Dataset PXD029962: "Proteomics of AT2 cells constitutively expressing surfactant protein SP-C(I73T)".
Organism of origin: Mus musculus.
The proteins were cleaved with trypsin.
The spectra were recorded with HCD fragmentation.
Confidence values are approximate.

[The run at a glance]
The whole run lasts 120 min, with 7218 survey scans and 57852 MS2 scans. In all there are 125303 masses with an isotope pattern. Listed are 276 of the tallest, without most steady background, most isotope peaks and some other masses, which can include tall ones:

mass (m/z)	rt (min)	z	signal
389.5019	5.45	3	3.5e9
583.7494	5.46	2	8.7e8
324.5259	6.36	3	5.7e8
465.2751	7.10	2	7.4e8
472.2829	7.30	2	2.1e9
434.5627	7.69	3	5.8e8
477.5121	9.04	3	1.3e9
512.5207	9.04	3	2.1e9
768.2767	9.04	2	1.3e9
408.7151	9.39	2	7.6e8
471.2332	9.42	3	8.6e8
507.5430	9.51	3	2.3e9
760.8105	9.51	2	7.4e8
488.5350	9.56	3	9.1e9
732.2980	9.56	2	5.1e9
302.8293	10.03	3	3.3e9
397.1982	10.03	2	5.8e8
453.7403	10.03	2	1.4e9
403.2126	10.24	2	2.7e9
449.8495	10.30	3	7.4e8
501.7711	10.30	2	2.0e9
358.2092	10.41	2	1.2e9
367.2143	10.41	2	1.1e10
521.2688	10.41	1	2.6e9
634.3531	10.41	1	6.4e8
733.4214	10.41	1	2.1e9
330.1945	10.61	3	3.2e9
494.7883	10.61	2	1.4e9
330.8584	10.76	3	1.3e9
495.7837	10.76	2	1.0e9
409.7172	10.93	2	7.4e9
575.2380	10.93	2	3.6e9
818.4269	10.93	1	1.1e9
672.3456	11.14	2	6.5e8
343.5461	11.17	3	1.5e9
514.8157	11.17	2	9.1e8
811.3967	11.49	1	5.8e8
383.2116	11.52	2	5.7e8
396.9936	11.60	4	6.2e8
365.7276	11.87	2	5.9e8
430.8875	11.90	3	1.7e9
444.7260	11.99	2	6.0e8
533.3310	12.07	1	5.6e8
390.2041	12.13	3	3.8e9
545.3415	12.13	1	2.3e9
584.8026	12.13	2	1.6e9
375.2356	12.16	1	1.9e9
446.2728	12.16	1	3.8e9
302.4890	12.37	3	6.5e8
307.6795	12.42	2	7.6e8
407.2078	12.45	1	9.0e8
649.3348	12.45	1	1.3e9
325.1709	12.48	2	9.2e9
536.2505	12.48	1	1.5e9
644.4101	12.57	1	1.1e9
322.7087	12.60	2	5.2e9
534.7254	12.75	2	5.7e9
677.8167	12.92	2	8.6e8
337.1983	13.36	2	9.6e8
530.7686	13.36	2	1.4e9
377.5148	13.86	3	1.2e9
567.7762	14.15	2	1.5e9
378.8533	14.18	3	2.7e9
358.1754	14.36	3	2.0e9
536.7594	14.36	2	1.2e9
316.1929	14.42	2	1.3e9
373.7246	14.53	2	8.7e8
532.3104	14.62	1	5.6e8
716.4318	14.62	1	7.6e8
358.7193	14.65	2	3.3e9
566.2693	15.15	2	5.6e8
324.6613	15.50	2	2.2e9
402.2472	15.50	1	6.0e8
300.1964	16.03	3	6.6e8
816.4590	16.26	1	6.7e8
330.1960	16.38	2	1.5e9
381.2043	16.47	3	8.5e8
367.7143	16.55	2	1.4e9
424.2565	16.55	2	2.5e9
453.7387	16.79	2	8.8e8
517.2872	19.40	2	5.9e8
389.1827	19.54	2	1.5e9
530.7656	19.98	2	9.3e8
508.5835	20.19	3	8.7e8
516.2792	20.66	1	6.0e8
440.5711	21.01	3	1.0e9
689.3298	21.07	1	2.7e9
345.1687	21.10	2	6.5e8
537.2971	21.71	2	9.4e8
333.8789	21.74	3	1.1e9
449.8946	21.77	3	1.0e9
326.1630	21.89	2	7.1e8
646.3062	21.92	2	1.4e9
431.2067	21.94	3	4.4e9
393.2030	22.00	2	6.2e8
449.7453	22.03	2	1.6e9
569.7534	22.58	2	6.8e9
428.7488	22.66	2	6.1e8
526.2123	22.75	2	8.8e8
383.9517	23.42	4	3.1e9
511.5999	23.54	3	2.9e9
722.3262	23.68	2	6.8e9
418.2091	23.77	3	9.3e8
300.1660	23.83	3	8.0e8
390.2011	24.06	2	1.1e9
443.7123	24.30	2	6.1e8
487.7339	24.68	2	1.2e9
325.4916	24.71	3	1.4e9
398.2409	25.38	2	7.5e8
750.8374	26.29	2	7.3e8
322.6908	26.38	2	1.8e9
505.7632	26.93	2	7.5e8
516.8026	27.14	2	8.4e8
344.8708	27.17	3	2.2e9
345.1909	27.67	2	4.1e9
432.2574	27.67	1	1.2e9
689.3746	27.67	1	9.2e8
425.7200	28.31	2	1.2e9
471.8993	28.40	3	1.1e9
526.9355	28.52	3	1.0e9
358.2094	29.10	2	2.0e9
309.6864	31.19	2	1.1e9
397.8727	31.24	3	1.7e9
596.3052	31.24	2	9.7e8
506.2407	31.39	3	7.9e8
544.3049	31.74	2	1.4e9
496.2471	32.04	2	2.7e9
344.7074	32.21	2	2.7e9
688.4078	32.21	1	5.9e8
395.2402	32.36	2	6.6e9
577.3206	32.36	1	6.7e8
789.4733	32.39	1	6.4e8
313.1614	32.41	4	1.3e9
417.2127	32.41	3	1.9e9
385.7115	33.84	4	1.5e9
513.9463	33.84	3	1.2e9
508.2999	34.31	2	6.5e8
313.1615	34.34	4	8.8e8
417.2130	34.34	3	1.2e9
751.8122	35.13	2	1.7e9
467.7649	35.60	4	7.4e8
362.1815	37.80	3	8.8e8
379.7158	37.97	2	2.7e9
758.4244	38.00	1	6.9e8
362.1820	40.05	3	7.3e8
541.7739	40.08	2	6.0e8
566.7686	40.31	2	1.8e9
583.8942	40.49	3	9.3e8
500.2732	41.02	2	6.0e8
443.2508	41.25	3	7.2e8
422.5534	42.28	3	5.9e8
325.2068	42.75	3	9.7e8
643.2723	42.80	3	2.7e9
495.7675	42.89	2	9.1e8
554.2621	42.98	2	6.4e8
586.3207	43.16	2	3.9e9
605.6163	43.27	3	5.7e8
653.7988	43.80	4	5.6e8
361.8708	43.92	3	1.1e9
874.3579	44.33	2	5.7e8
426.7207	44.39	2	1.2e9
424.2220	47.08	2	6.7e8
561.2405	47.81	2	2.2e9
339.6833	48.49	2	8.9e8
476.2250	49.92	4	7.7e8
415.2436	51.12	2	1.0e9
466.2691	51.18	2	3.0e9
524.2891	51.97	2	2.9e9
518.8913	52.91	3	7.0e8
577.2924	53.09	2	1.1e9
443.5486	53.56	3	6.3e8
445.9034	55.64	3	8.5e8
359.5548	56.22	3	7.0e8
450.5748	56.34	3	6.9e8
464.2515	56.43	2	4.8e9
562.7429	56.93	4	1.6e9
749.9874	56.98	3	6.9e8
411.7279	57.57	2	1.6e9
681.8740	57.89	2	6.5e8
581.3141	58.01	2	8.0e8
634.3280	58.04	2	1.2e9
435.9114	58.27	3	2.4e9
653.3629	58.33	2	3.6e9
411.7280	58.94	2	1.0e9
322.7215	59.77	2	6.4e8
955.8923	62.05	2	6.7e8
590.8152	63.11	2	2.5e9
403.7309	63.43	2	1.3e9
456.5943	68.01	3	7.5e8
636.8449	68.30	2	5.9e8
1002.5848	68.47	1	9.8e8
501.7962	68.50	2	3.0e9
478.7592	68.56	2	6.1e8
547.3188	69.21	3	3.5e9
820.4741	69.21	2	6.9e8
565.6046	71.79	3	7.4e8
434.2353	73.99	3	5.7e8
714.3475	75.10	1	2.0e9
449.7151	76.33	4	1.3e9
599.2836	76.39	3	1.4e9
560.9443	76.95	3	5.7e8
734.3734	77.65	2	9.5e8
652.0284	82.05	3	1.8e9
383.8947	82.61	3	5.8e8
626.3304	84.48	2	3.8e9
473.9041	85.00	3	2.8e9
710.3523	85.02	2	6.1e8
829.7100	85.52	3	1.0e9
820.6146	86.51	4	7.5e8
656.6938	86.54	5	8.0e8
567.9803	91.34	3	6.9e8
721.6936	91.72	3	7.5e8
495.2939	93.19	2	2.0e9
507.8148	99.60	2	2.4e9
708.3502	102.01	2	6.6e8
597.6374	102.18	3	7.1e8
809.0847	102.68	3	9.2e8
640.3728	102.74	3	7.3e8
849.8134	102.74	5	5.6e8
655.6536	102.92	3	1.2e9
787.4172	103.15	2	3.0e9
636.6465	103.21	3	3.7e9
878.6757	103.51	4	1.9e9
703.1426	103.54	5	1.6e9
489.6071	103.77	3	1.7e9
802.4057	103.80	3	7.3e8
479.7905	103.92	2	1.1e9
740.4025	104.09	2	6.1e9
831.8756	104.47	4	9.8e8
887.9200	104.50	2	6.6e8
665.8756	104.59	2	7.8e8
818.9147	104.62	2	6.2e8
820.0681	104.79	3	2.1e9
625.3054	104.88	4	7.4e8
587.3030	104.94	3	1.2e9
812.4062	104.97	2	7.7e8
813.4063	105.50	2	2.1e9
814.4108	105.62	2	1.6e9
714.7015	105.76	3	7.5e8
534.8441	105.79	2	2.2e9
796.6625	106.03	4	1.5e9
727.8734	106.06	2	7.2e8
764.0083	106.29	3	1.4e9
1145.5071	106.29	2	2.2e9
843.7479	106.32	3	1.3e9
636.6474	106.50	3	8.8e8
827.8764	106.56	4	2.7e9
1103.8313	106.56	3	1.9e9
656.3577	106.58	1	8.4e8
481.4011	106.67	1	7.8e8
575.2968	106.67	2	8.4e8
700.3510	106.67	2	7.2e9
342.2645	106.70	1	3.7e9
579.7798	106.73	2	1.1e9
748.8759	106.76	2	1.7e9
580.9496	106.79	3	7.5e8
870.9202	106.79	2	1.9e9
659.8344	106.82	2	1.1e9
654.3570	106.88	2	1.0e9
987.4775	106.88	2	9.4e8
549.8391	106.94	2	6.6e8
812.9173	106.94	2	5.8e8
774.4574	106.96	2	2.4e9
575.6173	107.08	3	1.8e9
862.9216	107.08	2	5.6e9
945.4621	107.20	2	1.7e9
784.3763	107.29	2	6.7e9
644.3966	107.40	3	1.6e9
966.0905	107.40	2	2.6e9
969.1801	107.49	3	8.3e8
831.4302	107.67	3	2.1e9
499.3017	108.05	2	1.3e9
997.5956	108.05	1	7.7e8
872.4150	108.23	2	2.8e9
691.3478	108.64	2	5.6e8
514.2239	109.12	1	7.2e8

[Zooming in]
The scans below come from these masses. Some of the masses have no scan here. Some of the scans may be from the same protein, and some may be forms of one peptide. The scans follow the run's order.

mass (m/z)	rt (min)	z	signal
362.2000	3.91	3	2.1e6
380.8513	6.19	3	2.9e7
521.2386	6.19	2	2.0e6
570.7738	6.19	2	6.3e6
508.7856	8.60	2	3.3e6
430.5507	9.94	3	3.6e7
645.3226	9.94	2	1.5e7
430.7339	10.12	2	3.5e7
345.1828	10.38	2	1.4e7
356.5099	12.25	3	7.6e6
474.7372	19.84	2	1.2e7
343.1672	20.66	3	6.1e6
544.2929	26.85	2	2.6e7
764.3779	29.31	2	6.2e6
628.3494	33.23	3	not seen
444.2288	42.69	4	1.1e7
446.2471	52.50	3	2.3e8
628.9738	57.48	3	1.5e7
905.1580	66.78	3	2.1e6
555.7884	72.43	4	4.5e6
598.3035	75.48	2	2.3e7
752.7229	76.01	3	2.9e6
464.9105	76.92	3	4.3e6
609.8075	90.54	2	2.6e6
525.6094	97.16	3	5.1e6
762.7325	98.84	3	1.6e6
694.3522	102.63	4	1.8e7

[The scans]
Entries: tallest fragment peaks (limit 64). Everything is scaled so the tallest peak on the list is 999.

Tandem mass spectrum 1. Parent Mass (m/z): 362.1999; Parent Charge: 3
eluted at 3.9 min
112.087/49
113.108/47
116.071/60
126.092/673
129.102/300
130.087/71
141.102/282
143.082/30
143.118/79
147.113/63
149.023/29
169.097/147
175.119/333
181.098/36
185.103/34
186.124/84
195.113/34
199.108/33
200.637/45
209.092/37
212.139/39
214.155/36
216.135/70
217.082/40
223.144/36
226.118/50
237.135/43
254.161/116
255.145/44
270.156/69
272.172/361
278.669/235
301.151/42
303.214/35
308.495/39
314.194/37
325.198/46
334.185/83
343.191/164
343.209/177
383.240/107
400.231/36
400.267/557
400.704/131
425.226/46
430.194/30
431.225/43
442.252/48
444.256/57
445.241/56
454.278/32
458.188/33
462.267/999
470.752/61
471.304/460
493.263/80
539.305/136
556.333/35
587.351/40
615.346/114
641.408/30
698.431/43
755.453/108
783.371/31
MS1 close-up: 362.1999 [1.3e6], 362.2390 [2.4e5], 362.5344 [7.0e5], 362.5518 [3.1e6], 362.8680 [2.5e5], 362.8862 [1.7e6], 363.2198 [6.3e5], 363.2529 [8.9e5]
Putative IDs:
1) RWWRPQR	fairly high, 85%
2) RWWRQPR	very low, 5%
Annotated peaks for the leading candidate: 112.087 = immonium R-NH3, 175.119 = y1, 270.156 = y4-NH3++, 278.669 = y4++, 334.185 = b4-H2O++, 343.191 = b2, 400.231 = y3, 539.305 = y4-NH3, 556.333 = y4

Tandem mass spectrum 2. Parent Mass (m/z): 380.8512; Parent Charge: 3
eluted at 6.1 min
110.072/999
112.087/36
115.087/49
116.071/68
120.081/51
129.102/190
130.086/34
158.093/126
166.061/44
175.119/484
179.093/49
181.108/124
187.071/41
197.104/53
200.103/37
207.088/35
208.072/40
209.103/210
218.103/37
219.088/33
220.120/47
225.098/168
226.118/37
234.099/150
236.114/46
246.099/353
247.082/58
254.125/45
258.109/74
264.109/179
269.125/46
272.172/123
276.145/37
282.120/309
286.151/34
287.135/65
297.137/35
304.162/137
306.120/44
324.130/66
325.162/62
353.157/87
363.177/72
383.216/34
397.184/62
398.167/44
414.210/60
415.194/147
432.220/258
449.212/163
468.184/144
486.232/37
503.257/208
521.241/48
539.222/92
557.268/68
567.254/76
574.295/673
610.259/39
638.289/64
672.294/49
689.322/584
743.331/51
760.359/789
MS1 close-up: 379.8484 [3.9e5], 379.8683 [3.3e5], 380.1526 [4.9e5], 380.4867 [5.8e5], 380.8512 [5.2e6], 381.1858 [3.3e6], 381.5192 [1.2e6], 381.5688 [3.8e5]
Putative IDs:
1) VGSHADAAQER	high, 99%
Annotated peaks: 110.072 = immonium H, 112.087 = immonium R-NH3, 129.102 = a2, 158.093 = y1-NH3, 175.119 = y1, 181.108 = internal-HA-CO, 187.071 = internal-AD, 197.104 = internal-SH-CO, 200.103 = internal-AQ, 207.088 = internal-SH-H2O, 209.103 = internal-HA, 225.098 = internal-SH, 226.118 = b3-H2O, 258.109 = internal-QE, 264.109 = internal-GSH-H2O, 282.120 = internal-GSH, 286.151 = y2-H2O, 287.135 = y2-NH3, 304.162 = y2, 324.130 = internal-HAD, 353.157 = internal-GSHA, 363.177 = b4-H2O, 414.210 = y3-H2O, 415.194 = y3-NH3, 432.220 = y3, 449.212 = y8++, 486.232 = y4-NH3, 503.257 = y4, 521.241 = y10++, 557.268 = y5-NH3, 567.254 = b6, 574.295 = y5, 638.289 = b7, 672.294 = y6-NH3, 689.322 = y6, 743.331 = y7-NH3, 760.359 = y7

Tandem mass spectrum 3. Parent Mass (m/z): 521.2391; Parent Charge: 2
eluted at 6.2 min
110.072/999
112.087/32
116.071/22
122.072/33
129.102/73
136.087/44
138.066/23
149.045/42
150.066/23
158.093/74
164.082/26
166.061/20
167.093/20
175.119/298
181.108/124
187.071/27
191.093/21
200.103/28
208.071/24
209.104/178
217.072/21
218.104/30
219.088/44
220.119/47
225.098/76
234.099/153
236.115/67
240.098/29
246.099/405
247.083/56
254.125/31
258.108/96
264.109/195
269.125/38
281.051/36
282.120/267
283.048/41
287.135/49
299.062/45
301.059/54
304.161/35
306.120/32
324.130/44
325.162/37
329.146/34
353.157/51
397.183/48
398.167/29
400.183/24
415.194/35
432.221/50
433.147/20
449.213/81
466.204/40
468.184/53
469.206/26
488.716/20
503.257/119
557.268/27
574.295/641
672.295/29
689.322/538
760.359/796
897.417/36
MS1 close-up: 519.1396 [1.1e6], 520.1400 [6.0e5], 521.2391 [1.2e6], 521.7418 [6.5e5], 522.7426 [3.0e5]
Relative to scan 2, this peptide measures about 99.07 Da lighter. The two peak together, so the shorter may have broken off the longer in the ion source. Recurring here: that scan's y1, y2, y3, y4, y5, y6, y7 and y8++. Moved by the same mass: that scan's b6 to 468.184 (b5 here).
Putative IDs:
1) GSHADAAQER	high, 99%
Annotated peaks: 110.072 = immonium H, 112.087 = immonium R-NH3, 158.093 = y1-NH3, 175.119 = y1, 181.108 = internal-HA-CO, 187.071 = internal-AD, 200.103 = internal-AQ, 209.104 = internal-HA, 225.098 = internal-SH, 240.098 = internal-QE-H2O, 254.125 = a3, 258.108 = internal-QE, 264.109 = b3-H2O, 282.120 = b3, 287.135 = y2-NH3, 304.161 = y2, 324.130 = internal-HAD, 325.162 = a4, 329.146 = internal-AQE, 353.157 = b4, 400.183 = internal-AAQE, 415.194 = y3-NH3, 432.221 = y3, 449.213 = y8++, 468.184 = b5, 503.257 = y4, 557.268 = y5-NH3, 574.295 = y5, 672.295 = y6-NH3, 689.322 = y6, 760.359 = y7, 897.417 = y8

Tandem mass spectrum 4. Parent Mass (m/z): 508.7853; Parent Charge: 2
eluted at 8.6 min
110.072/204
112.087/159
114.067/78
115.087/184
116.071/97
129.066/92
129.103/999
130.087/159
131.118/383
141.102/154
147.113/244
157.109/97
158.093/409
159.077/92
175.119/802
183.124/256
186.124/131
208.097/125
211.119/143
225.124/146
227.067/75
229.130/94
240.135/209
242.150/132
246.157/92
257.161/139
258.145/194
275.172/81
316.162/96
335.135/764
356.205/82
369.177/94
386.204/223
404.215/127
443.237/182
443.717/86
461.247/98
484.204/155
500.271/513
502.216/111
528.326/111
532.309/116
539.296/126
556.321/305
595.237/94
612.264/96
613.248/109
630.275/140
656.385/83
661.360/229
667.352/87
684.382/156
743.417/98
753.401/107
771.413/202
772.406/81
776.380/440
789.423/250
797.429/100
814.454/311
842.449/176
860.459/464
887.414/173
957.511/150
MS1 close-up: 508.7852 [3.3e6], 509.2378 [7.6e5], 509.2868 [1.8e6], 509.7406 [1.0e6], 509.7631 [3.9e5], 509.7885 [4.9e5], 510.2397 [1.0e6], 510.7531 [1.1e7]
Putative IDs:
1) RAQSLQSAR	high, 99%
Annotated peaks: 112.087 = immonium R-NH3, 157.109 = y1-H2O, 158.093 = y1-NH3, 175.119 = y1, 211.119 = b2-NH3, 229.130 = y2-NH3, 246.157 = y2, 316.162 = y3-NH3, 356.205 = b3, 443.237 = b4, 461.247 = y4, 500.271 = precursor-NH3++, 528.326 = a5, 539.296 = b5-NH3, 556.321 = b5, 656.385 = a6, 661.360 = y6, 667.352 = b6-NH3, 684.382 = b6, 743.417 = a7, 753.401 = b7-H2O, 771.413 = b7, 789.423 = y7, 814.454 = a8, 842.449 = b8, 860.459 = y8

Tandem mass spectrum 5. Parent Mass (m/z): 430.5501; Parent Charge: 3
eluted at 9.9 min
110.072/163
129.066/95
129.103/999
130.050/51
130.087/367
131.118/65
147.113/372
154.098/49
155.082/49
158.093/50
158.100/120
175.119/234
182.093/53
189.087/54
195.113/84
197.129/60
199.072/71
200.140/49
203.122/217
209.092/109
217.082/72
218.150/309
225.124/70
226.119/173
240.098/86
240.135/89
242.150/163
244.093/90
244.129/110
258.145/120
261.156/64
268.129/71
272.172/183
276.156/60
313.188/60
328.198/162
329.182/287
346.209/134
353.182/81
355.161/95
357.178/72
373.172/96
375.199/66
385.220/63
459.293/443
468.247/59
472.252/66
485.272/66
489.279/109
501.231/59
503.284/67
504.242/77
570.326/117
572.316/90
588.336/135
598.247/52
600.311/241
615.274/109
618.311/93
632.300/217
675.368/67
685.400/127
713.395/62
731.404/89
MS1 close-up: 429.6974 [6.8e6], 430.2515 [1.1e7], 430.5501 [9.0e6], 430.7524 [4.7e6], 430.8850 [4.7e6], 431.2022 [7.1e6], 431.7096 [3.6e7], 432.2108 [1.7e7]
Putative IDs:
1) DKEQNSELQAK	high, 99%
Annotated peaks: 129.103 = y1-H2O, 130.087 = y1-NH3, 147.113 = y1, 200.140 = y2-H2O, 218.150 = y2, 226.119 = b2-H2O, 244.129 = b2, 313.188 = internal-LQA, 328.198 = y3-H2O, 329.182 = y3-NH3, 346.209 = y3, 355.161 = b3-H2O, 373.172 = b3, 459.293 = y4, 501.231 = b4, 570.326 = y5-H2O, 588.336 = y5, 598.247 = b5-NH3, 615.274 = b5, 675.368 = y6
Further peaks fit a co-eluting peptide: RVESQLK, 2+, precursor 430.25. Ions: 385.220 = b3, 472.252 = b4, 600.311 = b5, 713.395 = b6

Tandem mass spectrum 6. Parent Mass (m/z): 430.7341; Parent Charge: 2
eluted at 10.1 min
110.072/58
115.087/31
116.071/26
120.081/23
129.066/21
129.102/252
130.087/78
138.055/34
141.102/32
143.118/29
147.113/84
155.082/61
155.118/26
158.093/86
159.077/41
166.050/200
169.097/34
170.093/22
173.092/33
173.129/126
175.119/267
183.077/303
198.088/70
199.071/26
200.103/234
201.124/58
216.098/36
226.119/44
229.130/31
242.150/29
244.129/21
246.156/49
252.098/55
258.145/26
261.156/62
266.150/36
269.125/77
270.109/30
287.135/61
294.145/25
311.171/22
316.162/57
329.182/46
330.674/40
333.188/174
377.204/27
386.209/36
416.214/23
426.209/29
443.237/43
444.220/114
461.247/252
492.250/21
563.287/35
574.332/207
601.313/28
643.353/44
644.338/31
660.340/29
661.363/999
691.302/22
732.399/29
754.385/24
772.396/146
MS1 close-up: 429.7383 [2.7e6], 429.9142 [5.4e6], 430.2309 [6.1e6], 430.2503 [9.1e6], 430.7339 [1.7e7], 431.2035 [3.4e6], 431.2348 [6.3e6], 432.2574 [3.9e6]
Against scan 4, this peptide measures about 156.10 Da lighter. Recurring here: scan 4's y1, y2, y4 and y6. Moved by the same mass: that scan's b3 to 200.103 (b2 here), b4 to 287.135 (b3 here).
Putative IDs:
1) AQSLQSAR	high, 99%
Annotated peaks: 158.093 = y1-NH3, 159.077 = internal-SA, 173.129 = internal-SL-CO, 175.119 = y1, 183.077 = b2-NH3, 198.088 = internal-QS-H2O, 200.103 = b2, 201.124 = internal-SL, 216.098 = internal-QS, 229.130 = y2-NH3, 242.150 = internal-LQ, 246.156 = y2, 269.125 = b3-H2O, 270.109 = b3-NH3, 287.135 = b3, 311.171 = internal-QSL-H2O, 316.162 = y3-NH3, 329.182 = internal-QSL, 333.188 = y3, 386.209 = y7-H2O++, 416.214 = internal-SLQS, 443.237 = y4-H2O, 444.220 = y4-NH3, 461.247 = y4, 574.332 = y5, 643.353 = y6-H2O, 644.338 = y6-NH3, 661.363 = y6, 772.396 = y7-NH3

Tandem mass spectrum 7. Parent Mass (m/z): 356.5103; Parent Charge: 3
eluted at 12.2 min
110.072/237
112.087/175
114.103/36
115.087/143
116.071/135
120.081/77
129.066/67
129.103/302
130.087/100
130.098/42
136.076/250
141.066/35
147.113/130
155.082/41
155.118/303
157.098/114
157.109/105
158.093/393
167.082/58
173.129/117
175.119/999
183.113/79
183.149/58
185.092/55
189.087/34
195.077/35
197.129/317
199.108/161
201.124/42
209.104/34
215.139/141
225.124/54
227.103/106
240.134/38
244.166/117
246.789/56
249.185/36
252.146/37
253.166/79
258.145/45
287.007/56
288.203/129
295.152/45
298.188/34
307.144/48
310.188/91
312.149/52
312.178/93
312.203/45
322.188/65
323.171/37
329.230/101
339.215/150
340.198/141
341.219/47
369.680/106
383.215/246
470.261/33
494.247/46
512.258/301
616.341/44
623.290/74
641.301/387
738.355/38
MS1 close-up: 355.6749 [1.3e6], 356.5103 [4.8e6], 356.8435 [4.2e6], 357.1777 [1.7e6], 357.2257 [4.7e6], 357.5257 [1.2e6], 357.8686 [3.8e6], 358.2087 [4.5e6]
Putative IDs:
1) ELSPEEAHR	high, 99%
Annotated peaks: 110.072 = immonium H, 112.087 = immonium R-NH3, 157.098 = internal-SP-CO, 157.109 = y1-H2O, 158.093 = y1-NH3, 167.082 = internal-SP-H2O, 173.129 = internal-LS-CO, 175.119 = y1, 183.113 = internal-LS-H2O, 185.092 = internal-SP, 199.108 = internal-PE-CO, 201.124 = internal-LS, 209.104 = internal-AH, 215.139 = a2, 225.124 = b2-H2O, 227.103 = internal-PE, 246.789 = y6+++, 295.152 = y2-NH3, 312.149 = y5-H2O++, 312.178 = y2, 369.680 = y6++, 383.215 = y3, 494.247 = y4-H2O, 512.258 = y4, 623.290 = y5-H2O, 641.301 = y5, 738.355 = y6

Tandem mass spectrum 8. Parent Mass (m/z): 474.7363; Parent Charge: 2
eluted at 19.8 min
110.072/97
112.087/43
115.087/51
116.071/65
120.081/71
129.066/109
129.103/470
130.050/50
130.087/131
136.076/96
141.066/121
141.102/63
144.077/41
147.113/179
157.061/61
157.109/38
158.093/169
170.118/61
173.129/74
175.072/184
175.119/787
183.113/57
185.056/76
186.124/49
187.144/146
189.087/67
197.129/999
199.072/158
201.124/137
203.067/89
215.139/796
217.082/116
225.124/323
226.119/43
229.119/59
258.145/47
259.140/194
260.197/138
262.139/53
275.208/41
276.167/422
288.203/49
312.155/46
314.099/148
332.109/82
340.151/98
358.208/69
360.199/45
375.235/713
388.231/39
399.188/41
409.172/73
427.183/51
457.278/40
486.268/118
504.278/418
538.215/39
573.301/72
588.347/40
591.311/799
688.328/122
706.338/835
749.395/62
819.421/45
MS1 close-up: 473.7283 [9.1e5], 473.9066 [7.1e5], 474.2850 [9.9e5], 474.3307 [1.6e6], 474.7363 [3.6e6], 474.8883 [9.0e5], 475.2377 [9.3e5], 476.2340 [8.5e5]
Putative IDs:
1) ELDSEVTR	high, 99%
Annotated peaks: 112.087 = immonium R-NH3, 157.109 = y1-H2O, 158.093 = y1-NH3, 173.129 = internal-VT-CO, 175.072 = internal-DS-CO, 175.119 = y1, 183.113 = internal-VT-H2O, 185.056 = internal-DS-H2O, 189.087 = internal-SE-CO, 199.072 = internal-SE-H2O, 201.124 = internal-VT, 203.067 = internal-DS, 215.139 = a2, 217.082 = internal-SE, 225.124 = b2-H2O, 229.119 = internal-LD, 259.140 = y2-NH3, 276.167 = y2, 314.099 = internal-DSE-H2O, 332.109 = internal-DSE, 340.151 = b3-H2O, 358.208 = y3-NH3, 375.235 = y3, 427.183 = b4-H2O, 486.268 = y4-H2O, 504.278 = y4, 573.301 = y5-H2O, 591.311 = y5, 688.328 = y6-H2O, 706.338 = y6, 819.421 = y7

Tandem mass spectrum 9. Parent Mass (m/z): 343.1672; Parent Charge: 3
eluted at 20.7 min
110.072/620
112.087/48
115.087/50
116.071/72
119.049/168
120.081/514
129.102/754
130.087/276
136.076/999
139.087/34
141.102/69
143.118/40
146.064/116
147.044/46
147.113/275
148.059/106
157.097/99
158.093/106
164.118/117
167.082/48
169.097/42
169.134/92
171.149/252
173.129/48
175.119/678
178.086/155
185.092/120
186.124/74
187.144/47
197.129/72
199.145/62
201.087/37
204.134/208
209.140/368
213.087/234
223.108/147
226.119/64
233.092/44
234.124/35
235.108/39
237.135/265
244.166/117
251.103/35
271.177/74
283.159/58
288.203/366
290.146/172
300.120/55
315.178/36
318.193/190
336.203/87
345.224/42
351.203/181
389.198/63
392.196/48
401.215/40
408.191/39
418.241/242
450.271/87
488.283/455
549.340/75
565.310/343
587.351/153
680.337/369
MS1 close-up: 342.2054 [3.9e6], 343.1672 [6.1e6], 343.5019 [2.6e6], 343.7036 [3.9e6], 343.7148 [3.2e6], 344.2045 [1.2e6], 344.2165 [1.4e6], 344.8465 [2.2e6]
Putative IDs:
1) YSPDFKDR	high, 99%
Annotated peaks: 112.087 = immonium R-NH3, 120.081 = immonium F, 136.076 = immonium Y, 158.093 = y1-NH3, 175.119 = y1, 223.108 = a2, 233.092 = b2-H2O, 251.103 = b2, 283.159 = y4++, 290.146 = y2, 300.120 = internal-SPD, 389.198 = y6++, 401.215 = y3-NH3, 418.241 = y3, 565.310 = y4, 680.337 = y5

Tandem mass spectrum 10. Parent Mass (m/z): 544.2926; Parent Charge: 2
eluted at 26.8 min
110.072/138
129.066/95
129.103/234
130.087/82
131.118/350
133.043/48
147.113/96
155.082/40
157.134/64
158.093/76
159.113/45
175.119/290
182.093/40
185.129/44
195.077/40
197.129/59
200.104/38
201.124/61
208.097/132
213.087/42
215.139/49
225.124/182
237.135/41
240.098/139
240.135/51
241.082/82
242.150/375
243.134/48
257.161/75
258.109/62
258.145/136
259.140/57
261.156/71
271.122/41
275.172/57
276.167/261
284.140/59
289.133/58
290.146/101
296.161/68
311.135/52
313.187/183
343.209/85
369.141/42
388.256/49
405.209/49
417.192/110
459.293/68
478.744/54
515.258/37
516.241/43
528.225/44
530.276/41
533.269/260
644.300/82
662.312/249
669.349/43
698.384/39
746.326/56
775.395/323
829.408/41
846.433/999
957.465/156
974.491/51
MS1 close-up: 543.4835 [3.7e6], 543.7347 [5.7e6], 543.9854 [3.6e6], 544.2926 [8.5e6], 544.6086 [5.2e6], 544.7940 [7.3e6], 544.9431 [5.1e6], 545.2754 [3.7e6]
Putative IDs:
1) LQALEQETR	high, 99%
Annotated peaks: 157.134 = internal-AL-CO, 158.093 = y1-NH3, 175.119 = y1, 185.129 = internal-AL, 200.104 = internal-QA, 215.139 = internal-LE-CO, 225.124 = b2-NH3, 240.098 = internal-EQ-H2O, 242.150 = b2, 243.134 = internal-LE, 258.109 = internal-EQ, 259.140 = y2-NH3, 276.167 = y2, 296.161 = b3-NH3, 313.187 = b3, 405.209 = y3, 478.744 = y8-H2O++, 515.258 = y4-H2O, 516.241 = y4-NH3, 533.269 = y4, 644.300 = y5-H2O, 662.312 = y5, 775.395 = y6, 829.408 = y7-NH3, 846.433 = y7, 957.465 = y8-NH3, 974.491 = y8
Further peaks fit a co-eluting peptide: C(+57.02)KQLEEEQQALQK, 3+, precursor 544.61. Ions: 147.113 = y1, 275.172 = y2, 289.133 = b2, 388.256 = y3, 417.192 = b3, 459.293 = y4, 530.276 = b4

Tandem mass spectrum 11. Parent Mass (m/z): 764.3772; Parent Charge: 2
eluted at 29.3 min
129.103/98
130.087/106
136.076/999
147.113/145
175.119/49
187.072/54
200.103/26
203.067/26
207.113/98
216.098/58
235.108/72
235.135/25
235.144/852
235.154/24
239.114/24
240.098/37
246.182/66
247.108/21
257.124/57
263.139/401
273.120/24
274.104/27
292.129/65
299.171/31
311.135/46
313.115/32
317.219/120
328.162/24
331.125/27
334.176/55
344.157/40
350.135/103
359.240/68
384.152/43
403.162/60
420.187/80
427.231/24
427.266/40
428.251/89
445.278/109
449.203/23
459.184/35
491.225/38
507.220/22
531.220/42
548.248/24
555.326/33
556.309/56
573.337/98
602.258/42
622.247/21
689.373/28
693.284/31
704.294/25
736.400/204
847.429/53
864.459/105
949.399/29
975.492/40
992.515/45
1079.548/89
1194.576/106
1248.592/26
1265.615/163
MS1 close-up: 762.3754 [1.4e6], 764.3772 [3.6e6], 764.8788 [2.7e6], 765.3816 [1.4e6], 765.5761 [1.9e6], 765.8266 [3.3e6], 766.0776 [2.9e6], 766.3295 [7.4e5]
Putative IDs:
1) VYADSQQYQQAVK	high, 99%
Annotated peaks: 129.103 = y1-H2O, 130.087 = y1-NH3, 136.076 = immonium Y, 147.113 = y1, 187.072 = internal-AD, 200.103 = internal-QA, 203.067 = internal-DS, 207.113 = internal-YA-CO, 216.098 = internal-SQ, 235.108 = internal-YA, 235.144 = a2, 246.182 = y2, 257.124 = internal-QQ, 263.139 = b2, 274.104 = internal-ADS, 292.129 = internal-QY, 299.171 = internal-QAV, 313.115 = internal-DSQ-H2O, 317.219 = y3, 328.162 = internal-QQA, 331.125 = internal-DSQ, 334.176 = b3, 344.157 = internal-SQQ, 350.135 = internal-YAD, 420.187 = internal-QQY, 427.231 = internal-QQAV, 427.266 = y4-H2O, 428.251 = y4-NH3, 445.278 = y4, 449.203 = b4, 459.184 = internal-DSQQ, 491.225 = internal-YQQA, 507.220 = internal-SQQY, 548.248 = internal-QQYQ, 556.309 = y5-NH3, 573.337 = y5, 736.400 = y6, 847.429 = y7-NH3, 864.459 = y7, 975.492 = y8-NH3, 992.515 = y8, 1079.548 = y9, 1194.576 = y10, 1248.592 = y11-NH3, 1265.615 = y11

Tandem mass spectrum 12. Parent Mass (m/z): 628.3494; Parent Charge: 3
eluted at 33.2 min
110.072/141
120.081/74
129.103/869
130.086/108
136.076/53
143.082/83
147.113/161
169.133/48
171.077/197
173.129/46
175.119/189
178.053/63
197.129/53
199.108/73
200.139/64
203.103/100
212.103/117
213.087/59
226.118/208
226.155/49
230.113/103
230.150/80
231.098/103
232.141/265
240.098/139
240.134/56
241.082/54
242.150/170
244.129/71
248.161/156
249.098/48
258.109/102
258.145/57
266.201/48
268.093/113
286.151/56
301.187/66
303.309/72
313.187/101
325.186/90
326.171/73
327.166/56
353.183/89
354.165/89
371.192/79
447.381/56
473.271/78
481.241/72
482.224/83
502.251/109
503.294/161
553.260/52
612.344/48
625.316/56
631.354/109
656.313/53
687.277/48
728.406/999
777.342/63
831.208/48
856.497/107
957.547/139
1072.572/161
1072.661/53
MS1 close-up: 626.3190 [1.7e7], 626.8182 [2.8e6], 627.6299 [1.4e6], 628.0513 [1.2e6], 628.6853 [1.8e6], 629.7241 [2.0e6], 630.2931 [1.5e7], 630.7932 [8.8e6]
Putative IDs:
1) QEIQALKDTKPQVQTR	high, 99%
Annotated peaks: 175.119 = y1, 230.113 = a2, 240.098 = b2-H2O, 241.082 = b2-NH3, 258.109 = b2, 313.187 = internal-IQA, 325.186 = internal-PQV, 353.183 = b3-H2O, 354.165 = b3-NH3, 371.192 = b3, 473.271 = internal-KDTK, 481.241 = b4-H2O, 482.224 = b4-NH3, 503.294 = y4, 553.260 = b5-NH3, 631.354 = y5, 728.406 = y6, 856.497 = y7, 957.547 = y8, 1072.572 = y9

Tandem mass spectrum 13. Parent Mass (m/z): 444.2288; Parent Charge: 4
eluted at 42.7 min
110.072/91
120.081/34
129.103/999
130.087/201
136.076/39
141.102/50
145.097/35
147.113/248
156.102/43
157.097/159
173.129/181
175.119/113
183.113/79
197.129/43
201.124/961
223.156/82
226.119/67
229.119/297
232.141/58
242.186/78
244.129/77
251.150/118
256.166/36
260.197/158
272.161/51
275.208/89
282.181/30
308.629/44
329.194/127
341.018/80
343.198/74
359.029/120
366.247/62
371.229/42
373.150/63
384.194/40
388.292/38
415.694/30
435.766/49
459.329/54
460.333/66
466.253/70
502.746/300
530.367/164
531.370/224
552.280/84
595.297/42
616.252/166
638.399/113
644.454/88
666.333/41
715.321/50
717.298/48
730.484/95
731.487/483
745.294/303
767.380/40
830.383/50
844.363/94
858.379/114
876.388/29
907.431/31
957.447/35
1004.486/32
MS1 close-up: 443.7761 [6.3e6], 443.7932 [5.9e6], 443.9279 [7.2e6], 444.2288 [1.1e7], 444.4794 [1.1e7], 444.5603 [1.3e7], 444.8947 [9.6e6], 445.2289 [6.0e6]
Putative IDs:
1) LHTEGDQLLTAEHPGR	fairly high, 90%
Annotated peaks: 110.072 = immonium H, 175.119 = y1, 223.156 = a2, 232.141 = y2, 251.150 = b2, 329.194 = y3, 384.194 = y7++, 466.253 = y4, 595.297 = y5, 666.333 = y6, 767.380 = y7

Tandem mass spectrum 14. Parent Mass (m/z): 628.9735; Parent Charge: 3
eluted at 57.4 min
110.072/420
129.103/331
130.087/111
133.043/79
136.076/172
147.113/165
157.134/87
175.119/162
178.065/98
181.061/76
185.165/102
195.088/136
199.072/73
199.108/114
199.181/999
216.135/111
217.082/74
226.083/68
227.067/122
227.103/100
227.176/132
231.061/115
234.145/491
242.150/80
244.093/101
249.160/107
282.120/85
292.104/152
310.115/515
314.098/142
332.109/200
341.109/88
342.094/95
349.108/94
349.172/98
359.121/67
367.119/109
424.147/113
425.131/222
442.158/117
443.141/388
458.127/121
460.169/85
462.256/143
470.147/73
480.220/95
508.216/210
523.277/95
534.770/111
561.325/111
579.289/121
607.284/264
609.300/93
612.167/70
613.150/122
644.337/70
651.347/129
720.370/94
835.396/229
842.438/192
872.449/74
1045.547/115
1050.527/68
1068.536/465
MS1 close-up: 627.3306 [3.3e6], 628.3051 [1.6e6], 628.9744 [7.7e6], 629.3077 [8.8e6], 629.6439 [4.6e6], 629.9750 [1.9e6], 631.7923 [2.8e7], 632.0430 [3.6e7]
Putative IDs:
1) LIQDDTMPESGHVLDSK	high, 99%
Annotated peaks: 110.072 = immonium H, 129.103 = y1-H2O, 130.087 = y1-NH3, 147.113 = y1, 199.181 = a2, 216.135 = y2-H2O, 227.176 = b2, 234.145 = y2, 282.120 = internal-SGH, 314.098 = internal-DDT-H2O, 332.109 = internal-DDT, 349.172 = y3, 359.121 = internal-QDD, 460.169 = internal-QDDT, 462.256 = y4, 508.216 = internal-PESGH, 534.770 = y10++, 561.325 = y5, 607.284 = internal-PESGHV, 842.438 = y8, 1050.527 = y10-H2O, 1068.536 = y10

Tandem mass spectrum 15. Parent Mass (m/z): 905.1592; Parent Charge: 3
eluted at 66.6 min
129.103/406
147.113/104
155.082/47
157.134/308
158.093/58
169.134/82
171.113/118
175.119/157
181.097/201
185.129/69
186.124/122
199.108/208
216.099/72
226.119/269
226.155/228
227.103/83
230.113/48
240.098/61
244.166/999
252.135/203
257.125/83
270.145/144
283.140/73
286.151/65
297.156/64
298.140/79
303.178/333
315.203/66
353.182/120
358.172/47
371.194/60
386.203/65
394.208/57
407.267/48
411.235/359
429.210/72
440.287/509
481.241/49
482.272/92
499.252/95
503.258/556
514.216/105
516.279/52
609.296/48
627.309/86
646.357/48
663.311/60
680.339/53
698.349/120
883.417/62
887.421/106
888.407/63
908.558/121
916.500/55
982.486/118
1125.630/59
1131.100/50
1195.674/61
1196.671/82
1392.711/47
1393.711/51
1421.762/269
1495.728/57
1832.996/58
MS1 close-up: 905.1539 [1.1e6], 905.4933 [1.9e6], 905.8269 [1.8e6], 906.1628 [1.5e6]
Putative IDs:
1) ALPTATQQAPQGKPEATDIQQVPVPK	fairly high, 90%
Annotated peaks: 129.103 = y1-H2O, 147.113 = y1, 157.134 = a2, 185.129 = b2, 226.155 = y2-H2O, 244.166 = y2, 252.135 = internal-PTA-H2O, 270.145 = internal-PTA, 283.140 = internal-PQG, 297.156 = internal-QAP, 298.140 = internal-PEA, 358.172 = internal-TQQ, 371.194 = internal-PTAT, 411.235 = internal-PQGK, 429.210 = internal-ATQQ, 440.287 = y4, 499.252 = internal-PTATQ, 514.216 = internal-PEATD, 627.309 = internal-PTATQQ, 908.558 = y8, 916.500 = y17++, 1195.674 = y11, 1196.671 = y11 isotope, 1421.762 = y13

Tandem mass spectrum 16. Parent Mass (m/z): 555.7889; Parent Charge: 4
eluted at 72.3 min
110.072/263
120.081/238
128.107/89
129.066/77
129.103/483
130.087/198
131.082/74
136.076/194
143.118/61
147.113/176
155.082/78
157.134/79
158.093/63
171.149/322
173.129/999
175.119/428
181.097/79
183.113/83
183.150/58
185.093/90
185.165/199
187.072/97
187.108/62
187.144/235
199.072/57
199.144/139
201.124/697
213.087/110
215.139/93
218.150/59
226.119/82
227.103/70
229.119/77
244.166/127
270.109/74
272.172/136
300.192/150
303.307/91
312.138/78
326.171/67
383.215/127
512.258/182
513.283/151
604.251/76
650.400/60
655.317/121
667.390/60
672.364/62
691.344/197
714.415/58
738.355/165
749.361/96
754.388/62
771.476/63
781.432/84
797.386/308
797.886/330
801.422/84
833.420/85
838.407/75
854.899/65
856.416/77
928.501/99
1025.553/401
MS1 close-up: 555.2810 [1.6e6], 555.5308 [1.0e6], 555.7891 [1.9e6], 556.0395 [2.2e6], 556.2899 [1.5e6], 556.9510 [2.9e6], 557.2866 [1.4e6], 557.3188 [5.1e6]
Against scan 7, the neutral mass is about 1152.62 Da heavier. Shared peaks include that scan's y1, y3, y4 and y6.
Putative IDs:
1) SIVVIDPDTGRELSPEEAHR	fairly high, 90%
Annotated peaks: 110.072 = immonium H, 158.093 = y1-NH3, 173.129 = a2, 175.119 = y1, 183.113 = b2-H2O, 201.124 = b2, 300.192 = b3, 326.171 = internal-IDP, 383.215 = y3, 512.258 = y4, 691.344 = y12++, 738.355 = y6, 797.386 = y14++, 797.886 = y14++ isotope, 854.899 = y15++

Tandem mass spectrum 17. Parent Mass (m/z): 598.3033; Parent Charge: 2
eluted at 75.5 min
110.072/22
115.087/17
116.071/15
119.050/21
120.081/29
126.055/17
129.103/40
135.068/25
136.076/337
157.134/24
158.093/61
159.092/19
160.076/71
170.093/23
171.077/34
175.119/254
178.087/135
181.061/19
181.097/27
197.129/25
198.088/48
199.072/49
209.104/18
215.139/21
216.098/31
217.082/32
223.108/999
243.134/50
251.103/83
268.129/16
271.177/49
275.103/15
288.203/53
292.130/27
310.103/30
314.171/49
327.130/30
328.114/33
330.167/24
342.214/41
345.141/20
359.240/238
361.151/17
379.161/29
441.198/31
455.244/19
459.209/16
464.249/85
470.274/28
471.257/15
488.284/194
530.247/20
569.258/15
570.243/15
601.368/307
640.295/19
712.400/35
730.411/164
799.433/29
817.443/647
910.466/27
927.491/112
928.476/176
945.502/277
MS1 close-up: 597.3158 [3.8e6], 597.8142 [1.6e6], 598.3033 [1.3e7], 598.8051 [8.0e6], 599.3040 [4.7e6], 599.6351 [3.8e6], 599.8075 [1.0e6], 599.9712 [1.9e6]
Putative IDs:
1) SYQSELEALR	high, 99%
Annotated peaks: 136.076 = immonium Y, 158.093 = y1-NH3, 175.119 = y1, 198.088 = internal-QS-H2O, 199.072 = internal-SE-H2O, 215.139 = internal-EL-CO, 216.098 = internal-QS, 217.082 = internal-SE, 223.108 = a2, 243.134 = internal-EL, 251.103 = b2, 271.177 = y2-NH3, 288.203 = y2, 292.130 = internal-YQ, 314.171 = internal-LEA, 327.130 = internal-QSE-H2O, 330.167 = internal-SEL, 342.214 = y3-NH3, 345.141 = internal-QSE, 359.240 = y3, 361.151 = b3-H2O, 379.161 = b3, 459.209 = internal-SELE, 464.249 = y8-H2O++, 470.274 = y4-H2O, 471.257 = y4-NH3, 488.284 = y4, 601.368 = y5, 712.400 = y6-H2O, 730.411 = y6, 799.433 = y7-H2O, 817.443 = y7, 927.491 = y8-H2O, 928.476 = y8-NH3, 945.502 = y8

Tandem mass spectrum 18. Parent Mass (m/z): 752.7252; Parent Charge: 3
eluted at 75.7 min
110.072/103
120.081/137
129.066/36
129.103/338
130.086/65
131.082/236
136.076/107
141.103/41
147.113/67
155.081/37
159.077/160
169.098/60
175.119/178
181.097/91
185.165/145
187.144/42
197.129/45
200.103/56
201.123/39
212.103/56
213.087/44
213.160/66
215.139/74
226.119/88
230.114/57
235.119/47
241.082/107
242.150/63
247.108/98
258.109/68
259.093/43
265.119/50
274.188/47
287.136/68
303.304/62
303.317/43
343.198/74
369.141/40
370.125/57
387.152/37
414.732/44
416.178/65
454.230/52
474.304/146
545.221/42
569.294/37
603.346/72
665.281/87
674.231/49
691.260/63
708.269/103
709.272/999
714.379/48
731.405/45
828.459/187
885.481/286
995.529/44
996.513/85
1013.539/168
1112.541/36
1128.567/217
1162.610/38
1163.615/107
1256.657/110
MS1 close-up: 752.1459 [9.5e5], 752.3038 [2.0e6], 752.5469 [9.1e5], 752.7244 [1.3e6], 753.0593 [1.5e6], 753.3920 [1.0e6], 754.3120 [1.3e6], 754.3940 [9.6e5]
Putative IDs:
1) SAQEEIQTLKDQGPQESLVR	high, 99%
Annotated peaks: 131.082 = a2, 159.077 = b2, 175.119 = y1, 274.188 = y2, 287.136 = b3, 343.198 = internal-IQT, 369.141 = internal-QEE-H2O, 387.152 = internal-QEE, 414.732 = y7++, 416.178 = b4, 474.304 = y4, 545.221 = b5, 603.346 = y5, 714.379 = y6-NH3, 731.405 = y6, 828.459 = y7, 885.481 = y8, 995.529 = y9-H2O, 996.513 = y9-NH3, 1013.539 = y9, 1128.567 = y10, 1256.657 = y11

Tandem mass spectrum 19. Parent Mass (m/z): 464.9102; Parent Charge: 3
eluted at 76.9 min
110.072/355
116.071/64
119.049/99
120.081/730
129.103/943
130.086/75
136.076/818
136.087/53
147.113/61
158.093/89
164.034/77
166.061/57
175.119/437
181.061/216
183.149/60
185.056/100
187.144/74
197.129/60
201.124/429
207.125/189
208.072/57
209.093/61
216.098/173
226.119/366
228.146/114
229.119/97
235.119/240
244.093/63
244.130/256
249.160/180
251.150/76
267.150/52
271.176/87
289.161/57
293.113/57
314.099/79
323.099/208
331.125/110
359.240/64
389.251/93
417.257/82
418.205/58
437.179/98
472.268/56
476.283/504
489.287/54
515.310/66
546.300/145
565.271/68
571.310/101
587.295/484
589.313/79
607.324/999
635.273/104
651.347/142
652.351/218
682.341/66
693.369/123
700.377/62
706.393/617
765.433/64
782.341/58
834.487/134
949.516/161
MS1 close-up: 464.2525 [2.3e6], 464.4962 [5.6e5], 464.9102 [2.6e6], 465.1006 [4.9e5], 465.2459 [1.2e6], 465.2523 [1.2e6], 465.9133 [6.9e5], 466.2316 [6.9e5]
Putative IDs:
1) SQDLDKVMSTLR	high, 99%
Annotated peaks: 158.093 = y1-NH3, 175.119 = y1, 216.098 = b2, 271.176 = y2-NH3, 314.099 = b3-NH3, 331.125 = b3, 389.251 = y3, 476.283 = y4, 589.313 = y10++, 607.324 = y5, 706.393 = y6, 834.487 = y7, 949.516 = y8

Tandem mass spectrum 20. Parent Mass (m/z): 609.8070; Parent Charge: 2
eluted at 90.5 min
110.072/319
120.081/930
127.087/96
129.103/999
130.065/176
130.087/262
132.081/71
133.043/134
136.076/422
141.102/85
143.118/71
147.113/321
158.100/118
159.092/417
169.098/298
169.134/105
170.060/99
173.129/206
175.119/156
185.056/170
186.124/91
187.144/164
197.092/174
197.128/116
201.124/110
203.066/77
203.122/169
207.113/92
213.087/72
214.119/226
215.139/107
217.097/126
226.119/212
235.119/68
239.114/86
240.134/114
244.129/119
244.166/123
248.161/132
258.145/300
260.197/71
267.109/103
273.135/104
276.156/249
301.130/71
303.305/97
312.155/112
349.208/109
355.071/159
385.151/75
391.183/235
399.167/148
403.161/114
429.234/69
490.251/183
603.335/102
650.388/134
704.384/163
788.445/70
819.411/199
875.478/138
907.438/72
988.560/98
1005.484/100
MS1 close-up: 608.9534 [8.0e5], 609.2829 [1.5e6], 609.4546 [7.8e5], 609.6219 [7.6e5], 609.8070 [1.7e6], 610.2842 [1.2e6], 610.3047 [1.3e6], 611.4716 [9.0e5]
Putative IDs:
1) VNWDTLVDEK	high, 99%
Annotated peaks: 129.103 = y1-H2O, 130.087 = y1-NH3, 147.113 = y1, 159.092 = immonium W, 186.124 = a2, 197.092 = b2-NH3, 214.119 = b2, 258.145 = y2-H2O, 276.156 = y2, 385.151 = internal-WDT-H2O, 391.183 = y3, 403.161 = internal-WDT, 429.234 = internal-DTLV, 490.251 = y4, 603.335 = y5, 704.384 = y6, 819.411 = y7, 1005.484 = y8

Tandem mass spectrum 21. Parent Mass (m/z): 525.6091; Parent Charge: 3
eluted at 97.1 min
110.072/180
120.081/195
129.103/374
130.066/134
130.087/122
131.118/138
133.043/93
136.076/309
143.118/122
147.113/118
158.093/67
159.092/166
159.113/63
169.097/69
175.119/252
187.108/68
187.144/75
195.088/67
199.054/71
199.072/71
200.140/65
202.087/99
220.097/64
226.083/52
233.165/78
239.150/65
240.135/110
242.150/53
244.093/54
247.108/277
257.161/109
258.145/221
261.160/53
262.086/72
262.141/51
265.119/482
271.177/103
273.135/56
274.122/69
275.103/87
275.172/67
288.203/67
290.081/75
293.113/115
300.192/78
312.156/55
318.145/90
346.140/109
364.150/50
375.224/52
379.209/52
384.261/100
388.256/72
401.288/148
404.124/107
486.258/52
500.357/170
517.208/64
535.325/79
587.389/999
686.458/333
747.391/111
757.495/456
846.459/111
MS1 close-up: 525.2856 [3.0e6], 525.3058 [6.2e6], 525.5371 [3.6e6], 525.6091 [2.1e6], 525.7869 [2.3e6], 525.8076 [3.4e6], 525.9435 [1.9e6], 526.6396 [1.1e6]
Compared with scan 20, this peptide measures about 356.21 Da heavier. Shared peaks include scan 20's y1. Shifted by that mass: scan 20's y3 to 747.391 (y6 here), y4 to 846.459 (y7 here).
Putative IDs:
1) VNWDTLVDEKLDK	fairly high, 90%
Annotated peaks: 129.103 = y1-H2O, 130.087 = y1-NH3, 147.113 = y1, 159.092 = immonium W, 262.141 = y2, 375.224 = y3, 747.391 = y6, 846.459 = y7

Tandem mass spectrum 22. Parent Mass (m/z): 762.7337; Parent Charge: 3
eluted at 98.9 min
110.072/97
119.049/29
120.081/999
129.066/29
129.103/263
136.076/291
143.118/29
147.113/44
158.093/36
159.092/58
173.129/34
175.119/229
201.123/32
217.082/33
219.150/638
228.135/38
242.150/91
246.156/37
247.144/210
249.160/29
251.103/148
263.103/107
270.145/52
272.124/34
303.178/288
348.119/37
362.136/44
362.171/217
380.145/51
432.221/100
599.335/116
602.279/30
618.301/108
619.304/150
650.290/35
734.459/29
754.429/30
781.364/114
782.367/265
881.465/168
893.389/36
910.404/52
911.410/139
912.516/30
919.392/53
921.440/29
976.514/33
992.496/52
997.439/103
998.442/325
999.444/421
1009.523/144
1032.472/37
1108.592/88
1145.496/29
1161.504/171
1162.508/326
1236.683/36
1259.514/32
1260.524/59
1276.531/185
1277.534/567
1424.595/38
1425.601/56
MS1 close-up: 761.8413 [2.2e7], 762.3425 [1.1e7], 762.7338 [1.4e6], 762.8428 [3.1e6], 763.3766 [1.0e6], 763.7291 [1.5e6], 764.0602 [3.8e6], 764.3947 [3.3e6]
Putative IDs:
1) (+42.01)-AGVDQHEGTIKVQGQNLFFR	fairly high, 90%
Annotated peaks: 110.072 = immonium H, 120.081 = immonium F, 158.093 = y1-NH3, 175.119 = y1, 242.150 = a3, 270.145 = b3, 272.124 = internal-GVD, 650.290 = b6, 754.429 = y13++, 881.465 = y7, 919.392 = b9-H2O, 992.496 = y8-NH3, 1009.523 = y8, 1032.472 = b10-H2O, 1108.592 = y9, 1236.683 = y10
Further peaks fit a co-eluting peptide: VFDYSEYWEGAR, 2+, precursor 761.34. Ions: 246.156 = y2, 247.144 = b2, 303.178 = y3, 362.171 = b3, 432.221 = y4, 618.301 = y5, 781.364 = y6, 910.404 = y7, 997.439 = y8

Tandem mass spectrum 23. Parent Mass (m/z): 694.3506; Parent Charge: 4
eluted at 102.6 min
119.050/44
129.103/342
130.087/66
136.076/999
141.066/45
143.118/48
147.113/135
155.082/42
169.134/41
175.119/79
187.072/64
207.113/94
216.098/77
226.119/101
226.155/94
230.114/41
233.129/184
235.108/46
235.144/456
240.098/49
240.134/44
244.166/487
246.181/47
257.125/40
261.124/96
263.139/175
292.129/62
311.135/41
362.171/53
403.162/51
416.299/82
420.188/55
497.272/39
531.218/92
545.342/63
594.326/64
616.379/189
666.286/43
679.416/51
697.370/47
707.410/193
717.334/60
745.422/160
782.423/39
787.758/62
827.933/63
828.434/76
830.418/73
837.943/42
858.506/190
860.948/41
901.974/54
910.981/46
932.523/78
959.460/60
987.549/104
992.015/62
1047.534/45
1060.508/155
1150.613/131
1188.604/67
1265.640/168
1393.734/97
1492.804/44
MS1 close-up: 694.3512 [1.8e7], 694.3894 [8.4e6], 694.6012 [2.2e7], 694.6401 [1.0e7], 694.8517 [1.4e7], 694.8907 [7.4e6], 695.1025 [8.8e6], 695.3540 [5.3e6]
Relative to scan 11, the neutral mass is about 1246.63 Da heavier. Shared peaks include scan 11's b2. Shifted by that mass: that scan's y1 to 1393.734 (y11 here), y2 to 1492.804 (y12 here).
Putative IDs:
1) VYADSQQYQQAVKDYELEAEKLR	high, 99%
Annotated peaks: 136.076 = immonium Y, 175.119 = y1, 187.072 = internal-AD, 207.113 = internal-YA-CO, 216.098 = internal-SQ, 235.108 = internal-YA, 235.144 = a2, 257.125 = internal-QQ, 263.139 = b2, 292.129 = internal-QY, 416.299 = y3, 420.188 = internal-QQY, 545.342 = y4, 616.379 = y5, 697.370 = y11++, 745.422 = y6, 782.423 = y13++, 837.943 = y14-NH3++, 858.506 = y7, 901.974 = y15-NH3++, 987.549 = y8, 992.015 = y16++, 1047.534 = y17-NH3++, 1150.613 = y9, 1265.640 = y10, 1393.734 = y11, 1492.804 = y12

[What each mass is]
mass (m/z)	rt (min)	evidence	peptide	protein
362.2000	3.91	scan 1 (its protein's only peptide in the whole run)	RWWRPQR	Gpr137c (rests on one peptide)
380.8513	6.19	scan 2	VGSHADAAQER	Cavin3
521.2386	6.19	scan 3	GSHADAAQER	Cavin3
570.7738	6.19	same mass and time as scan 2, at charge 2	VGSHADAAQER	Cavin3
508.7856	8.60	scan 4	RAQSLQSAR	Ppl
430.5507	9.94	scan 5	DKEQNSELQAK	Ppl
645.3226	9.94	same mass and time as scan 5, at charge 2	DKEQNSELQAK	Ppl
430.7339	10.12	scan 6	AQSLQSAR	Ppl
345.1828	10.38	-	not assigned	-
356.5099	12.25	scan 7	ELSPEEAHR	Ppl
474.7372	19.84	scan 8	ELDSEVTR	Ppl
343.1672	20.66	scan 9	YSPDFKDR	Ppl
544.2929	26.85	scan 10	LQALEQETR	Ppl
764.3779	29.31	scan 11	VYADSQQYQQAVK	Ppl
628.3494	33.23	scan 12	QEIQALKDTKPQVQTR	Ppl
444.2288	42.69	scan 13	LHTEGDQLLTAEHPGR	Ppl
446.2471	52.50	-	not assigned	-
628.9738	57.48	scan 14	LIQDDTMPESGHVLDSK	a variant or close relative of Ppl
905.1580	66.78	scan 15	ALPTATQQAPQGKPEATDIQQVPVPK	Sarg
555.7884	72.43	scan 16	SIVVIDPDTGRELSPEEAHR	Ppl
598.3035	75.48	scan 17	SYQSELEALR	Ppl
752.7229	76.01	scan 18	SAQEEIQTLKDQGPQESLVR	Ppl
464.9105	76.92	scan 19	SQDLDKVMSTLR	Nif3l1
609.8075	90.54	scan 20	VNWDTLVDEK	Ppl
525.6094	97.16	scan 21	VNWDTLVDEKLDK	Ppl
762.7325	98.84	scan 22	(+42.01)-AGVDQHEGTIKVQGQNLFFR	a variant or close relative of Abhd14b
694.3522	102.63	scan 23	VYADSQQYQQAVKDYELEAEKLR	Ppl

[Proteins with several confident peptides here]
- Scans 2 and 3: 2 peptides of Caveolae-associated protein 3 (Cavin3, Q91VJ2). These scans cover residues 88-98 of its 260 residues.
- Scans 4, 5, 6, 7, 8, 9, 10, 11, 12, 13, 14, 16, 17, 18, 20, 21 and 23: 17 peptides of Periplakin (Ppl, Q9R269) or of its close relatives.